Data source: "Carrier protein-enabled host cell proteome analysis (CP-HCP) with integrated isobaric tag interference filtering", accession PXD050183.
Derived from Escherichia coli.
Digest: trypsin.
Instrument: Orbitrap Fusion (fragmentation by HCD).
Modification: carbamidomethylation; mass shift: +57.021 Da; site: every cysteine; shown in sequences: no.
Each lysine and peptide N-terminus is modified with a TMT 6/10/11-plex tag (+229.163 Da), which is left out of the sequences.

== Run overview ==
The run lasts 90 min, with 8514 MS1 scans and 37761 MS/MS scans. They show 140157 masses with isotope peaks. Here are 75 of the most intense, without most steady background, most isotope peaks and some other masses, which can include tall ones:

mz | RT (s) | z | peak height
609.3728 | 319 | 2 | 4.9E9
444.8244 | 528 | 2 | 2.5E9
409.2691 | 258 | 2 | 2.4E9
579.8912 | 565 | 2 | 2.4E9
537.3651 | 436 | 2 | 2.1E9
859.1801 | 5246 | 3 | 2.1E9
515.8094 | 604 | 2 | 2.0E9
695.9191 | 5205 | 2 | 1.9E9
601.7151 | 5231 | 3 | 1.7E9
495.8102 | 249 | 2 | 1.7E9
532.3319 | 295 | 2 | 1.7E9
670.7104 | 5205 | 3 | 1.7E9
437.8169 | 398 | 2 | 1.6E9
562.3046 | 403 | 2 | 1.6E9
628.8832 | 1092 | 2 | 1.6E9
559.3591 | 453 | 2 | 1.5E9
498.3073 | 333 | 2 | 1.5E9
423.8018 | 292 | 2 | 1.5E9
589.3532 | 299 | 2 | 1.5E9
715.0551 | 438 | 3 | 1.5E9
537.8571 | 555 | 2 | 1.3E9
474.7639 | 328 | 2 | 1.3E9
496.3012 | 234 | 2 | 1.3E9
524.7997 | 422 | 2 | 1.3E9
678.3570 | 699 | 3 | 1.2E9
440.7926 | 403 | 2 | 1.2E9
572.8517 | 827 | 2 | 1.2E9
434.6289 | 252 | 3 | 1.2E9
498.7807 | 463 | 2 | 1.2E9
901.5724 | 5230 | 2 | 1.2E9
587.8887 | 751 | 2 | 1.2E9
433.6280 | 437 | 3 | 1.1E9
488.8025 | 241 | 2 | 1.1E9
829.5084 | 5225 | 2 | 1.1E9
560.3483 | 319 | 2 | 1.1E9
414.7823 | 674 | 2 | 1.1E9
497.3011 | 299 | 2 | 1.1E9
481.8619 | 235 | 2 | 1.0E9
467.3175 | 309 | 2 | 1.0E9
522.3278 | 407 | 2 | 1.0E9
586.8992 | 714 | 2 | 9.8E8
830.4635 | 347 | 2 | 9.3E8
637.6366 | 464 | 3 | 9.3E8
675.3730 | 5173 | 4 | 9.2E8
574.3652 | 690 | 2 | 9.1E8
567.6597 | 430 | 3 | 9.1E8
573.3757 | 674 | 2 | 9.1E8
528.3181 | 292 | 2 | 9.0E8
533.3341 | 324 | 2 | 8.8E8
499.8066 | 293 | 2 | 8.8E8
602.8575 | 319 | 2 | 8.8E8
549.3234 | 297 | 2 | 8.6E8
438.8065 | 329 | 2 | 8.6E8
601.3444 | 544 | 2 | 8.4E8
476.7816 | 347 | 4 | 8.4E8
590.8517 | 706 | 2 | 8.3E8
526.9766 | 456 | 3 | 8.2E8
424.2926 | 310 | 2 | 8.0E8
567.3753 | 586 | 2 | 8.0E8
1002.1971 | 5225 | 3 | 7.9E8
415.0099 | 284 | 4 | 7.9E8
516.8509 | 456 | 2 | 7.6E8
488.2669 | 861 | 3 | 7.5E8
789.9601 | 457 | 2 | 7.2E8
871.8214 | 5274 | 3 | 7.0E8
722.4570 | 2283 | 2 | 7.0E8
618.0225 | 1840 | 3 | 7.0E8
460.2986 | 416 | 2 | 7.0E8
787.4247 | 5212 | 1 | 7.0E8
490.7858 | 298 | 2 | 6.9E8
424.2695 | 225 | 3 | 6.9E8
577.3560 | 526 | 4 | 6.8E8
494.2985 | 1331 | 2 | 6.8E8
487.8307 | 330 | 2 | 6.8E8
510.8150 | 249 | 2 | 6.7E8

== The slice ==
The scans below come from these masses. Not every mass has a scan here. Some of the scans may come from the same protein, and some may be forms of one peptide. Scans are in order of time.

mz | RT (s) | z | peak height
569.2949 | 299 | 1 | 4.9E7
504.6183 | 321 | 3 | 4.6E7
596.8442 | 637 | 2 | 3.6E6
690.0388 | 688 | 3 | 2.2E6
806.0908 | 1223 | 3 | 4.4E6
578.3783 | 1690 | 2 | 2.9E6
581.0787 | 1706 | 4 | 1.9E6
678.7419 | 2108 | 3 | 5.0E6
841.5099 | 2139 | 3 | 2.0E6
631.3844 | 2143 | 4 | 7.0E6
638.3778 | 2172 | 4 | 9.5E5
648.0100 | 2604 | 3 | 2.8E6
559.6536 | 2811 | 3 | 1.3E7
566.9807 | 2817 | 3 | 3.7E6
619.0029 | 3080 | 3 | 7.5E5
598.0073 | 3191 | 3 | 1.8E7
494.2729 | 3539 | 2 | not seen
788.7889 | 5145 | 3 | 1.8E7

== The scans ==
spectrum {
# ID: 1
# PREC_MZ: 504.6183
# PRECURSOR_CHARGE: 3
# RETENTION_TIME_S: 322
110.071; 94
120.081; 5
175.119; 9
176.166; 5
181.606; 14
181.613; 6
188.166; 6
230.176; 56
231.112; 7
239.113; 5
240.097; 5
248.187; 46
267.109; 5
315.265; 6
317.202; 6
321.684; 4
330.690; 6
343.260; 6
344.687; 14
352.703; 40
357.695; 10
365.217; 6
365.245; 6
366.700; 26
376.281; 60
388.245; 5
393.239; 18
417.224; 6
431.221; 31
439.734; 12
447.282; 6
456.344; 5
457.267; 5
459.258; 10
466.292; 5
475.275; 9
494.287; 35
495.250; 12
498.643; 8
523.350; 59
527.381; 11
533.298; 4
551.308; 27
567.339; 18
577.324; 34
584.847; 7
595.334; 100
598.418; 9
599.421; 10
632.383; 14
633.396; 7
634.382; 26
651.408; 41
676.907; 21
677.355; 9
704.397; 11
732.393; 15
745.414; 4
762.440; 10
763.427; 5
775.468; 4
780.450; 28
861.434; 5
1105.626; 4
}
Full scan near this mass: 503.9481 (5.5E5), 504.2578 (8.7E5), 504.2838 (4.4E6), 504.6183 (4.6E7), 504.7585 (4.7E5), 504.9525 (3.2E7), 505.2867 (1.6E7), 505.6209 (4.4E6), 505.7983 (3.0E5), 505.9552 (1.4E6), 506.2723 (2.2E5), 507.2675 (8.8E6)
Proposed peptide: YTTHEQFK, almost certain
Matched peaks:
- 110.071: Imm-H
- 120.081: Imm-F
- 239.113: int TH
- 267.109: int HE
- 357.695: b4-H2O²⁺
- 365.245: a1
- 366.700: b4²⁺
- 376.281: y1
- 393.239: b1
- 431.221: b5²⁺
- 459.258: y5²⁺
- 466.292: a2
- 494.287: b2
- 495.250: b6²⁺
- 523.350: y2
- 551.308: y7-H2O²⁺
- 567.339: a3
- 577.324: b3-H2O
- 595.334: b3
- 633.396: y3-H2O
- 634.382: y3-NH3
- 651.408: y3
- 704.397: a4
- 732.393: b4
- 762.440: y4-H2O
- 763.427: y4-NH3
- 780.450: y4
- 861.434: b5

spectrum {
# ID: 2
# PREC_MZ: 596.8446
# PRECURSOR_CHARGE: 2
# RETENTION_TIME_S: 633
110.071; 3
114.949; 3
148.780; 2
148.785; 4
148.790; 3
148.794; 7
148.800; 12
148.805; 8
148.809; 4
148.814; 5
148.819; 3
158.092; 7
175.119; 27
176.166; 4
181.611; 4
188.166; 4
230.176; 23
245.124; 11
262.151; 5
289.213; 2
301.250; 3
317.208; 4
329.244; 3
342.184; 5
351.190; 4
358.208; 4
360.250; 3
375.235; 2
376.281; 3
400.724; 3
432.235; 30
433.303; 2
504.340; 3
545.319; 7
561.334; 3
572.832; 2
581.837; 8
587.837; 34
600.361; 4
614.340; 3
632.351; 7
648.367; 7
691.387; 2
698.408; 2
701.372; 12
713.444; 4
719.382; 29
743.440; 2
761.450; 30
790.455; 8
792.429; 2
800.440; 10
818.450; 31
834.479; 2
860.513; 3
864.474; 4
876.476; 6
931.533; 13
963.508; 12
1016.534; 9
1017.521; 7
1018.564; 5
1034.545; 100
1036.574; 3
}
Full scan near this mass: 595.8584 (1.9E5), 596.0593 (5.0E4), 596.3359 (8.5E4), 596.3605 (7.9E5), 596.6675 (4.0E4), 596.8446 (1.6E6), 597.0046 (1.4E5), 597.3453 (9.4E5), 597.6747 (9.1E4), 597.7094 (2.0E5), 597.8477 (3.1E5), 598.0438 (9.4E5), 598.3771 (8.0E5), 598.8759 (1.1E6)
Proposed peptide: SDISSVISR, almost certain
Matched peaks:
- 158.092: y1-NH3
- 175.119: y1
- 245.124: y2-NH3
- 262.151: y2
- 317.208: b1
- 358.208: y3-NH3
- 375.235: y3
- 432.235: b2
- 545.319: b3
- 561.334: y5
- 587.837: prec-H2O²⁺
- 614.340: b4-H2O
- 632.351: b4
- 648.367: y6
- 691.387: a5
- 701.372: b5-H2O
- 719.382: b5
- 743.440: y7-H2O
- 761.450: y7
- 790.455: a6
- 800.440: b6-H2O
- 818.450: b6
- 876.476: y8
- 931.533: b7
- 1018.564: b8

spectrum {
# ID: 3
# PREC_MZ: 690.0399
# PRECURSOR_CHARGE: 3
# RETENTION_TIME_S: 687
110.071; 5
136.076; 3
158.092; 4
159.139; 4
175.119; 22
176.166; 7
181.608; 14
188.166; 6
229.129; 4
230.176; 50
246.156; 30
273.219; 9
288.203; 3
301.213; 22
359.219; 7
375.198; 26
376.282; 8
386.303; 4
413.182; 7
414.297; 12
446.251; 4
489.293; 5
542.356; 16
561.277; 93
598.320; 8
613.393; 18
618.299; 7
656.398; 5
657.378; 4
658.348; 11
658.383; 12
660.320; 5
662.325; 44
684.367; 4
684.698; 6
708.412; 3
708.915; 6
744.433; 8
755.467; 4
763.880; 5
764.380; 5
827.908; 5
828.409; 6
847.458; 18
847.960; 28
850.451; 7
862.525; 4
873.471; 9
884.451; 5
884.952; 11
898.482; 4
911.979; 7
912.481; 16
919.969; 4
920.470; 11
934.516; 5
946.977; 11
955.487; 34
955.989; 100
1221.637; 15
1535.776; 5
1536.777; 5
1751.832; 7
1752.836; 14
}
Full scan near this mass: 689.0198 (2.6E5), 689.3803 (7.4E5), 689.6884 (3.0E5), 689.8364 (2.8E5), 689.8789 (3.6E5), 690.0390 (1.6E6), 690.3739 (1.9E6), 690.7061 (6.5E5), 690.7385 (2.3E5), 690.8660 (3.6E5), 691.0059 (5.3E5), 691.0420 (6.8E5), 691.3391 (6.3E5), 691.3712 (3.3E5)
Proposed peptide: ALQAMEANKYDEAR, almost certain
Matched peaks:
- 136.076: Imm-Y
- 158.092: y1-NH3
- 175.119: y1
- 229.129: y2-NH3
- 246.156: y2
- 375.198: y3
- 386.303: a2
- 414.297: b2
- 542.356: b3
- 598.320: y8²⁺
- 613.393: b4
- 684.367: prec-NH3³⁺
- 684.698: prec-NH3³⁺ 13C
- 708.412: b9²⁺
- 744.433: b5
- 763.880: y11²⁺
- 764.380: y11²⁺ 13C
- 827.908: y12²⁺
- 828.409: y12²⁺ 13C
- 847.458: b11²⁺
- 847.960: b11²⁺ 13C
- 873.471: b6
- 884.451: y13²⁺
- 884.952: y13²⁺ 13C
- 911.979: b12²⁺

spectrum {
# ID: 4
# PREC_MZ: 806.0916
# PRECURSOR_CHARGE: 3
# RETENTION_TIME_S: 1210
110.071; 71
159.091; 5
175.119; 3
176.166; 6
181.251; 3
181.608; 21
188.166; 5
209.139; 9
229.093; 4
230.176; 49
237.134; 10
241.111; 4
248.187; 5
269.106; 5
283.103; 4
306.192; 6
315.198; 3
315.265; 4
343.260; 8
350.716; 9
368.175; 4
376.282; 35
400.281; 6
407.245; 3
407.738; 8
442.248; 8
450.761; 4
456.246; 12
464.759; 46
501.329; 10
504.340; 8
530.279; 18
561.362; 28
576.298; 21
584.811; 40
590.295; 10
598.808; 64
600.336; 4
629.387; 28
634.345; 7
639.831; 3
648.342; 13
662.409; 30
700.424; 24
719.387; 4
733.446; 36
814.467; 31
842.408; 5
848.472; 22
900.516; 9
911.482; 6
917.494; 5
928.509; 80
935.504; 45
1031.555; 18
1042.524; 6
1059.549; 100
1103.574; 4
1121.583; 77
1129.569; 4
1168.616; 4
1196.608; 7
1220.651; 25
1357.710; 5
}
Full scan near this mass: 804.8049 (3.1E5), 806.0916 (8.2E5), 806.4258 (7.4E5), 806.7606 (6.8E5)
Proposed peptide: LGTQANNMHVWSDATGQK, almost certain
Matched peaks:
- 110.071: Imm-H
- 159.091: Imm-W
- 209.139: int HV-CO
- 229.093: int NN
- 237.134: int HV
- 241.111: int MH-CO
- 269.106: int MH
- 315.265: a1
- 343.260: b1
- 368.175: int MHV
- 376.282: y1
- 400.281: b2
- 501.329: b3
- 504.340: y2
- 561.362: y3
- 590.295: b9-NH3²⁺
- 598.808: b9²⁺
- 629.387: b4
- 639.831: b10-NH3²⁺
- 648.342: b10²⁺
- 662.409: y4
- 700.424: b5
- 733.446: y5
- 814.467: b6
- 842.408: b13²⁺
- 848.472: y6
- 900.516: a7
- 911.482: b7-NH3
- 917.494: y7-H2O
- 928.509: b7
- 935.504: y7
- 1031.555: a8
- 1042.524: b8-NH3
- 1059.549: b8
- 1103.574: y8-H2O
- 1121.583: y8
- 1168.616: a9
- 1196.608: b9
- 1220.651: y9
- 1357.710: y10

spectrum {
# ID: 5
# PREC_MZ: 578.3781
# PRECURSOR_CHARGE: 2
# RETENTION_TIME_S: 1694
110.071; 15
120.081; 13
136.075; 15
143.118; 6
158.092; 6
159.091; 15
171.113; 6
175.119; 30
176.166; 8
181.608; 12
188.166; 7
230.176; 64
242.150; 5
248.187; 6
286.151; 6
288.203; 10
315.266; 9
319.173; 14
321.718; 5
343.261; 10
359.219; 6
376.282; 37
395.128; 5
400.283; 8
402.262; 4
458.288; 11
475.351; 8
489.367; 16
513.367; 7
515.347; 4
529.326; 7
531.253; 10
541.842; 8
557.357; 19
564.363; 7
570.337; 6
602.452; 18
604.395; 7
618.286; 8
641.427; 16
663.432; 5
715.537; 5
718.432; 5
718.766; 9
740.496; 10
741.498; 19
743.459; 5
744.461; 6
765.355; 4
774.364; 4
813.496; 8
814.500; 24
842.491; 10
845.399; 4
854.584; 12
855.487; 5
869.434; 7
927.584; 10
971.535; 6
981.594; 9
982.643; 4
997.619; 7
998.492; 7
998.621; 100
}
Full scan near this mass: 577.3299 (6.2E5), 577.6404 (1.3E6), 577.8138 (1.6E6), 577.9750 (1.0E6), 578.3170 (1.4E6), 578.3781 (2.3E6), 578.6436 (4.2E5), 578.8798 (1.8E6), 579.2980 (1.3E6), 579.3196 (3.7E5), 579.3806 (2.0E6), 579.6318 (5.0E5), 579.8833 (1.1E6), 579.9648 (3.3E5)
Proposed peptide: IGIQVLQR, highly likely
Matched peaks:
- 158.092: y1-NH3
- 175.119: y1
- 286.151: y2-NH3
- 315.266: a1
- 343.261: b1
- 400.283: b2
- 513.367: b3
- 515.347: y4
- 641.427: b4
- 740.496: b5
- 813.496: y7

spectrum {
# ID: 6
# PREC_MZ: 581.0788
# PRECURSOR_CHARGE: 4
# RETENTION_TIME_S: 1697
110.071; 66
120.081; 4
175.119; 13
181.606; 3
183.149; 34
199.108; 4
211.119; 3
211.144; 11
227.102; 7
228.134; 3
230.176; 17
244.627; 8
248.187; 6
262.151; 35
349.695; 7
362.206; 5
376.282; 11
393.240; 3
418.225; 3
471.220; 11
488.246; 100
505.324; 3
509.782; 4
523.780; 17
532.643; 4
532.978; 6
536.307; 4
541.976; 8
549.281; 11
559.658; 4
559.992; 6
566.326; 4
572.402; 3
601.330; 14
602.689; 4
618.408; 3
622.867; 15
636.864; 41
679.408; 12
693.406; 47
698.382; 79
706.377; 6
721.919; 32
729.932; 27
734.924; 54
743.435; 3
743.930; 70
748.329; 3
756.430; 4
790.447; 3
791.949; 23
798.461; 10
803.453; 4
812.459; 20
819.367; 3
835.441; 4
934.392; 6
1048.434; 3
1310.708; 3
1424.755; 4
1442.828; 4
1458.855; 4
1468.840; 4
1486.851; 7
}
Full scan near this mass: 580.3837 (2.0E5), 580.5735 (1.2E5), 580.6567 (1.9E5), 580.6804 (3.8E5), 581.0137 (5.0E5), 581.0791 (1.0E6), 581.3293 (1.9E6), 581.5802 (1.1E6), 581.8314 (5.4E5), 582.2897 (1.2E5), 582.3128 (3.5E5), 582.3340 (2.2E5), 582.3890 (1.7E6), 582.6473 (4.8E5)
Proposed peptide: YSSRPPEILLTHPLPESR, almost certain
Matched peaks:
- 110.071: Imm-H
- 175.119: y1
- 183.149: int PL-CO
- 199.108: int PE-CO
- 211.144: int PL
- 227.102: int PE
- 244.627: y4²⁺
- 262.151: y2
- 349.695: y6²⁺
- 362.206: b4²⁺
- 393.240: b1
- 418.225: y7²⁺
- 471.220: y4-NH3
- 488.246: y4
- 523.780: b7²⁺
- 541.976: b12³⁺
- 549.281: b3-H2O
- 601.330: y5
- 636.864: b9²⁺
- 693.406: b10²⁺
- 698.382: y6
- 706.377: b4-NH3
- 734.924: b11-H2O²⁺
- 743.930: b11²⁺
- 803.453: b12-H2O²⁺
- 812.459: b12²⁺
- 835.441: y7
- 1458.855: a11
- 1468.840: b11-H2O
- 1486.851: b11

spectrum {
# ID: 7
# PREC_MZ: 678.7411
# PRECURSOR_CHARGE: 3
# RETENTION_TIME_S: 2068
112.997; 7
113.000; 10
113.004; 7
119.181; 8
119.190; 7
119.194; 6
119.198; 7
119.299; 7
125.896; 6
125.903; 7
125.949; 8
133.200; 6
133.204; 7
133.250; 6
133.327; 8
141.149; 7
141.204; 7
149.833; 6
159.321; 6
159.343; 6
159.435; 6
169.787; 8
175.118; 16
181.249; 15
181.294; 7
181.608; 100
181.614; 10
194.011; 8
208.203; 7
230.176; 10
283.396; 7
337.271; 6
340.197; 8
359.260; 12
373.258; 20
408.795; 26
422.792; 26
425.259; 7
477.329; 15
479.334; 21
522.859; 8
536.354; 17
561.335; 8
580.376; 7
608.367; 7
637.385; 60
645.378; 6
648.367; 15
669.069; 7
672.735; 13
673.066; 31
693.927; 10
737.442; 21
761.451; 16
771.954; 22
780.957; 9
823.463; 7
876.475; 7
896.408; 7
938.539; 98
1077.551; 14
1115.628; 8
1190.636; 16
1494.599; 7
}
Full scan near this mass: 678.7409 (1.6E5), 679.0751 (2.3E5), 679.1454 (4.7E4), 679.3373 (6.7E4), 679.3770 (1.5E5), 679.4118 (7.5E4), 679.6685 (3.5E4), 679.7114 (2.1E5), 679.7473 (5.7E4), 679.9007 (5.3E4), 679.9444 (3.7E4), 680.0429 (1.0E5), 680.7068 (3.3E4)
Relative to scan 2, this peptide measures about 841.53 Da heavier. The peaks in common include that scan's y1, y5, y6, y7 and y8.
Proposed peptide: KGTVLNSDISSVISR, almost certain
Matched peaks:
- 175.118: y1
- 373.258: b3²⁺
- 422.792: b4²⁺
- 479.334: b5²⁺
- 536.354: b6²⁺
- 561.335: y5
- 637.385: b8²⁺
- 648.367: y6
- 672.735: prec-H2O³⁺
- 673.066: prec-NH3³⁺
- 693.927: b9²⁺
- 737.442: b10²⁺
- 761.451: y7
- 771.954: b11-H2O²⁺
- 780.957: b11²⁺
- 876.475: y8
- 1077.551: y10
- 1190.636: y11

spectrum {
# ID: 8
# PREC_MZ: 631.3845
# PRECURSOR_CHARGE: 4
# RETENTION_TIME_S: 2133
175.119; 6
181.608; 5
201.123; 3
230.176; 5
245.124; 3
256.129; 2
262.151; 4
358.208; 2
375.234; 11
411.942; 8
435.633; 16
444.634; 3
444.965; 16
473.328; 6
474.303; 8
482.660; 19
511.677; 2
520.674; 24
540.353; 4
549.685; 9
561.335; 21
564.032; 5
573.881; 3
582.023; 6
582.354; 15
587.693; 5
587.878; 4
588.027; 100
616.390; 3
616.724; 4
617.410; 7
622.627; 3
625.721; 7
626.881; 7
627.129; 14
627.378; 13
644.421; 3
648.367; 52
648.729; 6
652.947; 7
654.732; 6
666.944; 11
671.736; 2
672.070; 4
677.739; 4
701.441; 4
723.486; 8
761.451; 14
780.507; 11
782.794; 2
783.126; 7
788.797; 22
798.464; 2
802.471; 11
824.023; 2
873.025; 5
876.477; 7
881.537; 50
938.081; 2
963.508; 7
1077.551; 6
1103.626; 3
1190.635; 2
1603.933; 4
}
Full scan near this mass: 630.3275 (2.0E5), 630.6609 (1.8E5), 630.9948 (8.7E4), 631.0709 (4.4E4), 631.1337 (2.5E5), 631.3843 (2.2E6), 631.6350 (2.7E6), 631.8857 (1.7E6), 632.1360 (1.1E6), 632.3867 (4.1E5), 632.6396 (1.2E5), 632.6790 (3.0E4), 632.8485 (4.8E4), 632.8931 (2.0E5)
Compared with scan 7, the neutral mass is about 488.31 Da heavier. Recurring here: scan 7's y1, y5, y6, y7, y8, y10 and y11. Moved by the same mass, divided by the ion's charge: that scan's b3²⁺ to 617.410 (b5²⁺ here), b4²⁺ to 666.944 (b6²⁺ here), b5²⁺ to 723.486 (b7²⁺ here), b6²⁺ to 780.507 (b8²⁺ here), b8²⁺ to 881.537 (b10²⁺ here).
Proposed peptide: MKKGTVLNSDISSVISR, almost certain
Matched peaks:
- 175.119: y1
- 201.123: int TV
- 245.124: y2-NH3
- 262.151: y2
- 358.208: y3-NH3
- 375.234: y3
- 411.942: b5³⁺
- 444.965: b6³⁺
- 474.303: y4
- 482.660: b7³⁺
- 520.674: b8³⁺
- 549.685: b9³⁺
- 561.335: y5
- 588.027: b10³⁺
- 617.410: b5²⁺
- 625.721: b11³⁺
- 626.881: prec-H2O⁴⁺
- 627.129: prec-NH3⁴⁺
- 627.378: prec-NH3⁴⁺ 13C
- 648.367: y6
- 654.732: b12³⁺
- 666.944: b6²⁺
- 701.441: b2-NH3
- 723.486: b7²⁺
- 761.451: y7
- 780.507: b8²⁺
- 824.023: b9²⁺
- 873.025: b10-NH3²⁺
- 876.477: y8
- 881.537: b10²⁺
- 938.081: b11²⁺
- 963.508: y9
- 1077.551: y10
- 1190.635: y11

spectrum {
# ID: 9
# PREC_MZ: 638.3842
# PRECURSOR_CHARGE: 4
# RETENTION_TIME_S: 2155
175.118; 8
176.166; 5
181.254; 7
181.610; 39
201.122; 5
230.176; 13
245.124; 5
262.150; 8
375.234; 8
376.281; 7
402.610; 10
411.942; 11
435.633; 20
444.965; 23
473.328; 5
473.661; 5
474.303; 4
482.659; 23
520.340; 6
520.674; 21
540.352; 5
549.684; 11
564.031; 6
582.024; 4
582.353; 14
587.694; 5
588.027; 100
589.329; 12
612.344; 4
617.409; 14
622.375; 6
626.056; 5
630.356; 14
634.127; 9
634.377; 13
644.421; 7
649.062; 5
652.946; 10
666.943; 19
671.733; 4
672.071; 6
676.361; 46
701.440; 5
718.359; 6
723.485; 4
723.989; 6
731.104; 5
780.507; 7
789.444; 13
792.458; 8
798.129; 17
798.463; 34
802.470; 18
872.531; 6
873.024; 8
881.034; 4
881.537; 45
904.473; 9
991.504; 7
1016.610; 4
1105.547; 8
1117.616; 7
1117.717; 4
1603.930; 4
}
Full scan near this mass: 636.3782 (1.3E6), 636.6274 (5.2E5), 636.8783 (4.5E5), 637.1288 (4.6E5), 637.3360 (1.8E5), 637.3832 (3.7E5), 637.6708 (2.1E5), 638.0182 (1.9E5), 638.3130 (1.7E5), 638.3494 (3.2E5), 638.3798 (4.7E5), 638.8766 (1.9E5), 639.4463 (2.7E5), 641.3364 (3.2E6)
Relative to scan 8, the neutral mass is about 28.00 Da heavier. The peaks in common include scan 8's b8³⁺, b9³⁺, b10²⁺, b10³⁺, y1, y2, y3 and y4. Shifted by that mass: that scan's y5 to 589.329, y6 to 676.361, y7 to 789.444, y8 to 904.473, y9 to 991.504.
Proposed peptide: MKKGTVLNSDISS(+27.99)VISR, more likely than not; else MKKGTVLNSDIS(+27.99)SVISR, less likely
Matched peaks, assuming the first:
- 175.118: y1
- 245.124: y2-NH3
- 262.150: y2
- 375.234: y3
- 411.942: b5³⁺
- 444.965: b6³⁺
- 474.303: y4
- 482.659: b7³⁺
- 520.674: b8³⁺
- 549.684: b9³⁺
- 588.027: b10³⁺
- 589.329: y5
- 617.409: b5²⁺
- 634.127: prec-NH3⁴⁺
- 634.377: prec-NH3⁴⁺ 13C
- 666.943: b6²⁺
- 676.361: y6
- 701.440: b2-NH3
- 723.485: b7²⁺
- 723.989: b7²⁺ 13C
- 780.507: b8²⁺
- 789.444: y7
- 872.531: b10-H2O²⁺
- 873.024: b10-NH3²⁺
- 881.537: b10²⁺
- 904.473: y8
- 991.504: y9
- 1105.547: y10

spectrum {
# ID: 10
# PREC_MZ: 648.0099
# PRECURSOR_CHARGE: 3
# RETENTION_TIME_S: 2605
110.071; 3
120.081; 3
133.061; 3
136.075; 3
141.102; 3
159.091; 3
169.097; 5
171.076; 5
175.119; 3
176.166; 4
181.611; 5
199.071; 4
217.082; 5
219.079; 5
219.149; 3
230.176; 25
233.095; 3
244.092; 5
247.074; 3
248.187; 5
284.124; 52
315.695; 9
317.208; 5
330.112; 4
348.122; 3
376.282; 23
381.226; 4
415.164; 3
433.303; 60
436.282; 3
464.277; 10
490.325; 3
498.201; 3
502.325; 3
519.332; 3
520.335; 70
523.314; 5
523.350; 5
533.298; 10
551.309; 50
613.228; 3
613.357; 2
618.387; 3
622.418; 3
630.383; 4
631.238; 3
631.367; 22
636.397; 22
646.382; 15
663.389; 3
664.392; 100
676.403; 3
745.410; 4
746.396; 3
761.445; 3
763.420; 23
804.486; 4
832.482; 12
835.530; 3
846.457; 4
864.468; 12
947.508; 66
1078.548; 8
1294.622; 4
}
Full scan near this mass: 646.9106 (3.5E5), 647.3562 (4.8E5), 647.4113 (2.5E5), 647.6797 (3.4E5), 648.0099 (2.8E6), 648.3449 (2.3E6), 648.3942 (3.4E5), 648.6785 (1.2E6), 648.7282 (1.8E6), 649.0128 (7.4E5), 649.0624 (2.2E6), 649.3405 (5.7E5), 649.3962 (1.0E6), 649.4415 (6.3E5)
Proposed peptide: SFSLPADMTDQSGK, almost certain
Matched peaks:
- 120.081: Imm-F
- 141.102: int PA-CO
- 169.097: int PA
- 199.071: int TD-H2O
- 217.082: int TD
- 219.079: int DM-CO
- 233.095: int MT
- 244.092: int DQ
- 247.074: int DM
- 284.124: int PAD
- 315.695: y4-H2O²⁺
- 317.208: b1
- 330.112: int DMT-H2O
- 348.122: int DMT
- 376.282: y1
- 433.303: y2
- 436.282: a2
- 464.277: b2
- 502.325: y3-H2O
- 520.335: y3
- 523.314: a3
- 533.298: b3-H2O
- 551.309: b3
- 630.383: y4-H2O
- 631.367: y4-NH3
- 636.397: a4
- 646.382: b4-H2O
- 664.392: b4
- 745.410: y5-H2O
- 746.396: y5-NH3
- 761.445: b5
- 763.420: y5
- 804.486: a6
- 832.482: b6
- 846.457: y6-H2O
- 864.468: y6
- 947.508: b7
- 1078.548: b8
- 1294.622: b10

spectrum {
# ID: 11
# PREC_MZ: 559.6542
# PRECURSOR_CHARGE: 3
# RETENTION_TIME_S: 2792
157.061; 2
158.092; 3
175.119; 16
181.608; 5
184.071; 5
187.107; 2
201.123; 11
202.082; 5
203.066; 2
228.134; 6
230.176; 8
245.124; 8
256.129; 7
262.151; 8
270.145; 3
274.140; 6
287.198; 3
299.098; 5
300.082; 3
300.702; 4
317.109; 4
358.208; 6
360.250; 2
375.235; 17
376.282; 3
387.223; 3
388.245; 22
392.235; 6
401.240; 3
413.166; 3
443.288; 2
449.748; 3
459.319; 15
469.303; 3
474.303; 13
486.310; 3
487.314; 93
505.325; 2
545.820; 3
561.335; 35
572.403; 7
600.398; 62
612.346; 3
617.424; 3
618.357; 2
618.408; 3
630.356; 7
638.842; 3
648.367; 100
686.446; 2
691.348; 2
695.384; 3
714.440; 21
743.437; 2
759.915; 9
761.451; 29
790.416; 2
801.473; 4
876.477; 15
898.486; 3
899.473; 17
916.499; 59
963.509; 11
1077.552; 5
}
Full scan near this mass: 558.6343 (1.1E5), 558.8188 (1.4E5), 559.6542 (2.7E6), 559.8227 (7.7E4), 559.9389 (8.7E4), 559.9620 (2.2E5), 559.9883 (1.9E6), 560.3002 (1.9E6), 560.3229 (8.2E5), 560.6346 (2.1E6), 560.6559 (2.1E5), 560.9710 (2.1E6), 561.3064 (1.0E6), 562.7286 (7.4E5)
Relative to scan 7, this peptide measures about 357.26 Da lighter. Shared peaks include scan 7's y1, y5, y6, y7, y8 and y10.
Proposed peptide: GTVLNSDISSVISR, almost certain
Matched peaks:
- 158.092: y1-NH3
- 175.119: y1
- 184.071: int NS-H2O
- 187.107: int SV
- 201.123: int TV
- 202.082: int NS
- 203.066: int SD
- 228.134: int LN
- 245.124: y2-NH3
- 256.129: int SSV-H2O
- 262.151: y2
- 274.140: int SSV
- 299.098: int NSD-H2O
- 317.109: int NSD
- 358.208: y3-NH3
- 375.235: y3
- 387.223: int ISSV
- 474.303: y4
- 561.335: y5
- 630.356: y6-H2O
- 648.367: y6
- 714.440: b5
- 743.437: y7-H2O
- 761.451: y7
- 801.473: b6
- 876.477: y8
- 898.486: b7-H2O
- 899.473: b7-NH3
- 916.499: b7
- 963.509: y9
- 1077.552: y10

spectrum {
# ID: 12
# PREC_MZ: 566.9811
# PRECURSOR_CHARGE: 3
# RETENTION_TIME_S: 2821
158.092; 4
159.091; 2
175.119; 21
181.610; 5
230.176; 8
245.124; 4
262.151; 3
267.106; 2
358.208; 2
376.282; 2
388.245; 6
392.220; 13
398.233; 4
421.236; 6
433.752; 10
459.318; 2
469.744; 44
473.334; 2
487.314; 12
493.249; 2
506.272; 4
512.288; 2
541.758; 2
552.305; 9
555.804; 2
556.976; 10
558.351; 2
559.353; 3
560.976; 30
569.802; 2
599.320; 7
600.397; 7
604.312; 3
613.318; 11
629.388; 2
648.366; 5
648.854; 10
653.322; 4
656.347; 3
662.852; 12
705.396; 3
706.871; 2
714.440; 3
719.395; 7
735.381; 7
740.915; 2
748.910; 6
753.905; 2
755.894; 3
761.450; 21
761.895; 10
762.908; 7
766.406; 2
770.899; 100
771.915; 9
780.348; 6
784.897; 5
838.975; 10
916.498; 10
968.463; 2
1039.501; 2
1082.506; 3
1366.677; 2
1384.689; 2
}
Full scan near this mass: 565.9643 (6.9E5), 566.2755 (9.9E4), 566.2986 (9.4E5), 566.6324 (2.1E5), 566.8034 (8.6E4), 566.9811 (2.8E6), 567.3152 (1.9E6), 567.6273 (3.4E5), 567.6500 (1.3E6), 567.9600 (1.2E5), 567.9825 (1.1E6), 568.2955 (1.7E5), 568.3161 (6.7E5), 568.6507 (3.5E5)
Relative to scan 11, the neutral mass is about 21.98 Da heavier. The peaks in common include that scan's b5, y1, y2, y6 and y7.
Proposed peptide: GTVLNSDISSVISR plus a sodium ion in place of a proton (+21.982 Da), site not determined, highly likely
Matched peaks:
- 158.092: y1-NH3
- 175.119: y1
- 245.124: y2-NH3
- 262.151: y2
- 358.208: y3-NH3
- 493.249: y9²⁺
- 541.758: y10-NH3²⁺
- 560.976: prec-H2O³⁺
- 600.397: b4
- 648.366: y6
- 656.347: y12²⁺
- 706.871: y13²⁺
- 714.440: b5
- 761.450: y7
- 968.463: y9-NH3
- 1082.506: y10-NH3

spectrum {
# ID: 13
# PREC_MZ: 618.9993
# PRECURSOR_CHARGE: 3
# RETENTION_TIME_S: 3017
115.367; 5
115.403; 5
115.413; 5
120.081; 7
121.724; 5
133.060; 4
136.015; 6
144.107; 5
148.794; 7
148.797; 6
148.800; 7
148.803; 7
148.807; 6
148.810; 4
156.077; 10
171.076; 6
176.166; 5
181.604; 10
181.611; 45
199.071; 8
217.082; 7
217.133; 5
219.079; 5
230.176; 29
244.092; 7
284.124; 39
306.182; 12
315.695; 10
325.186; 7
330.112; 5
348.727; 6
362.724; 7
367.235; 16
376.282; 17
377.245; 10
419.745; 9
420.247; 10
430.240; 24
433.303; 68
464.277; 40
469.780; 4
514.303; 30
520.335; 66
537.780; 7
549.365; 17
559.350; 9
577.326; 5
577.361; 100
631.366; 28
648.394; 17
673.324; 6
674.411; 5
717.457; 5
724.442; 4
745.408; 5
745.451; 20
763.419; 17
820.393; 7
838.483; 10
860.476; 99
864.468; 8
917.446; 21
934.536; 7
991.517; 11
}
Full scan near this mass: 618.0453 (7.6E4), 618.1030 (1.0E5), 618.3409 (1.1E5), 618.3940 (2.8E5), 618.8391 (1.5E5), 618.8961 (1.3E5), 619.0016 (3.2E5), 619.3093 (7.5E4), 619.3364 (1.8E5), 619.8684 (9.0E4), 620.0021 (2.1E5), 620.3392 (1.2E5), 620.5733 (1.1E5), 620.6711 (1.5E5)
Against scan 10, the neutral mass is about 87.03 Da lighter. The peaks in common include scan 10's y1, y2, y3, y5 and y6. Shifted by that mass: scan 10's b2 to 377.245 (b1 here), b3 to 464.277 (b2 here), b4 to 577.361 (b3 here), b5 to 674.411 (b4 here), b6 to 745.451 (b5 here).
Proposed peptide: FSLPADMTDQSGK, almost certain
Matched peaks:
- 120.081: Imm-F
- 315.695: y4-H2O²⁺
- 376.282: y1
- 377.245: b1
- 433.303: y2
- 464.277: b2
- 520.335: y3
- 549.365: a3
- 559.350: b3-H2O
- 577.361: b3
- 631.366: y4-NH3
- 648.394: y4
- 674.411: b4
- 717.457: a5
- 745.408: y5-H2O
- 745.451: b5
- 763.419: y5
- 860.476: b6
- 864.468: y6
- 991.517: b7

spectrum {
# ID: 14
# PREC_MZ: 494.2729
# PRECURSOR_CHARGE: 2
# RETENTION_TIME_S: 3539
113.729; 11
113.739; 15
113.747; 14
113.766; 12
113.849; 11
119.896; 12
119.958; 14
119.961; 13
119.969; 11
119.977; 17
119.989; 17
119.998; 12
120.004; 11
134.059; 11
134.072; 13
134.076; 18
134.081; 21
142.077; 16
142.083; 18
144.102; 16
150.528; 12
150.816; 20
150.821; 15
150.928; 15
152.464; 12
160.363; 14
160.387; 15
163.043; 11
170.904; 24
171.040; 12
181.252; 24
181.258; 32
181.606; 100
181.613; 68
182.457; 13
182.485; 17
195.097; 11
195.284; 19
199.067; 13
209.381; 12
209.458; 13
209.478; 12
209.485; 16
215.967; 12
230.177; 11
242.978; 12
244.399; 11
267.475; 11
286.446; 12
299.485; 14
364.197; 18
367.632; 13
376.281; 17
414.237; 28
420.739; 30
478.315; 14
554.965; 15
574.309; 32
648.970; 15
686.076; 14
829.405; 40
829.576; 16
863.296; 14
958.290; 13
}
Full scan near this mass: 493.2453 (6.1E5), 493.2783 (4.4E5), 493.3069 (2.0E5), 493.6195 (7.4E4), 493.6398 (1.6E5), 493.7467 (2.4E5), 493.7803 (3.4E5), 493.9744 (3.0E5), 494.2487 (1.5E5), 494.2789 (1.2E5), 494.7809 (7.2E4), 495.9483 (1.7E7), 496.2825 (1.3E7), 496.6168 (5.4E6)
Proposed peptide: not identified

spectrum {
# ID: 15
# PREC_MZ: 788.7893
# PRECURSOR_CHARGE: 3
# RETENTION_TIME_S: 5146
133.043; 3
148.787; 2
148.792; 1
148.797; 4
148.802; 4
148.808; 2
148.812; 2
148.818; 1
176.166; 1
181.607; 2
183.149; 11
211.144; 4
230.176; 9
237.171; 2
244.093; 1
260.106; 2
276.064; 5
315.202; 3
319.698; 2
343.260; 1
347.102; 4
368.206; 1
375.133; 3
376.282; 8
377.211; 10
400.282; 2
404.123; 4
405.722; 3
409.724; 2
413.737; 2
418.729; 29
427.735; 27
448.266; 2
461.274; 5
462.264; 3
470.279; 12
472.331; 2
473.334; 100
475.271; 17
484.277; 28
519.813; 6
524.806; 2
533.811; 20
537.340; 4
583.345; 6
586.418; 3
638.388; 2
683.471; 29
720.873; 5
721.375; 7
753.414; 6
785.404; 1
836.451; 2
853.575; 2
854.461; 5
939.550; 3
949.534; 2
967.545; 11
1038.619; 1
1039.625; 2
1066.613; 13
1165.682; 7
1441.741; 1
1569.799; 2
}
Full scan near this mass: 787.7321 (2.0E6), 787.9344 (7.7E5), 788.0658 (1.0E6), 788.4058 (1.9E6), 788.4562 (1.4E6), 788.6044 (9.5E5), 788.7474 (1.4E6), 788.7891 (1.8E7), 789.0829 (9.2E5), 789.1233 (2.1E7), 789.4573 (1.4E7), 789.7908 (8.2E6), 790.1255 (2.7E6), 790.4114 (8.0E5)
Proposed peptide: LGHTDTLVVCDAGLPIPK, almost certain
Matched peaks:
- 133.043: Imm-C(cam)
- 183.149: int LP-CO
- 211.144: int LP
- 237.171: y2²⁺
- 244.093: int DAG
- 260.106: int VC
- 276.064: int CD
- 319.698: b4²⁺
- 343.260: b1
- 347.102: int CDA
- 368.206: b5-H2O²⁺
- 375.133: int VCD
- 376.282: y1
- 377.211: b5²⁺
- 400.282: b2
- 404.123: int CDAG
- 418.729: b6-H2O²⁺
- 427.735: b6²⁺
- 473.334: y2
- 475.271: b7-H2O²⁺
- 484.277: b7²⁺
- 524.806: b8-H2O²⁺
- 533.811: b8²⁺
- 537.340: b3
- 583.345: b9²⁺
- 586.418: y3
- 638.388: b4
- 683.471: y4
- 720.873: b11²⁺
- 721.375: b11²⁺ 13C
- 753.414: b5
- 836.451: b6-H2O
- 853.575: y6
- 854.461: b6
- 939.550: a7
- 949.534: b7-H2O
- 967.545: b7
- 1038.619: a8
- 1039.625: y8
- 1066.613: b8
- 1165.682: b9

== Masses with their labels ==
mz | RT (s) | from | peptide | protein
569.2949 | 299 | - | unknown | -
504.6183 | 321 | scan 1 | YTTHEQFK | rbsD
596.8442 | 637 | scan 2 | SDISSVISR | rbsD
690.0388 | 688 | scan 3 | ALQAMEANKYDEAR | bepA
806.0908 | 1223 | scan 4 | LGTQANNMHVWSDATGQK | dcrB
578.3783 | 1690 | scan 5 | IGIQVLQR | bepA
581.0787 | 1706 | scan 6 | YSSRPPEILLTHPLPESR | bepA
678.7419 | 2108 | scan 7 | KGTVLNSDISSVISR | rbsD
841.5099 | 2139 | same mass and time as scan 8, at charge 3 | MKKGTVLNSDISSVISR | rbsD
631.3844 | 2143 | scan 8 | MKKGTVLNSDISSVISR | rbsD
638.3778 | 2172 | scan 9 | MKKGTVLNSDISS(+27.99)VISR (site uncertain) | rbsD
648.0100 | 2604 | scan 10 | SFSLPADMTDQSGK | dcrB
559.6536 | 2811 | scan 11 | GTVLNSDISSVISR | rbsD
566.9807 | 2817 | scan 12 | GTVLNSDISSVISR, carrying a sodium ion in place of a proton (+21.982 Da) at an undetermined site | rbsD
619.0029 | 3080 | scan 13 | FSLPADMTDQSGK | dcrB
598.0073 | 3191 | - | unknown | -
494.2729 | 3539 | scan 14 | unknown | -
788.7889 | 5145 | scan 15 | LGHTDTLVVCDAGLPIPK | rbsD

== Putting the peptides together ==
- Scans 1, 2, 7, 8, 9, 11, 12 and 15: 6 peptides of D-ribose pyranase (rbsD, Q8XAW8). These scans cover residues 1-35 and 103-110 of its 139 residues.
- Scans 3, 5 and 6: 3 peptides of Beta-barrel assembly-enhancing protease (bepA, Q8XAD2). These scans cover residues 207-214, 235-252 and 316-329 of its 487 residues.
- Scans 4, 10 and 13: 3 peptides of Inner membrane lipoprotein DcrB (dcrB, P0AEE1). These scans cover residues 51-82 of its 185 residues.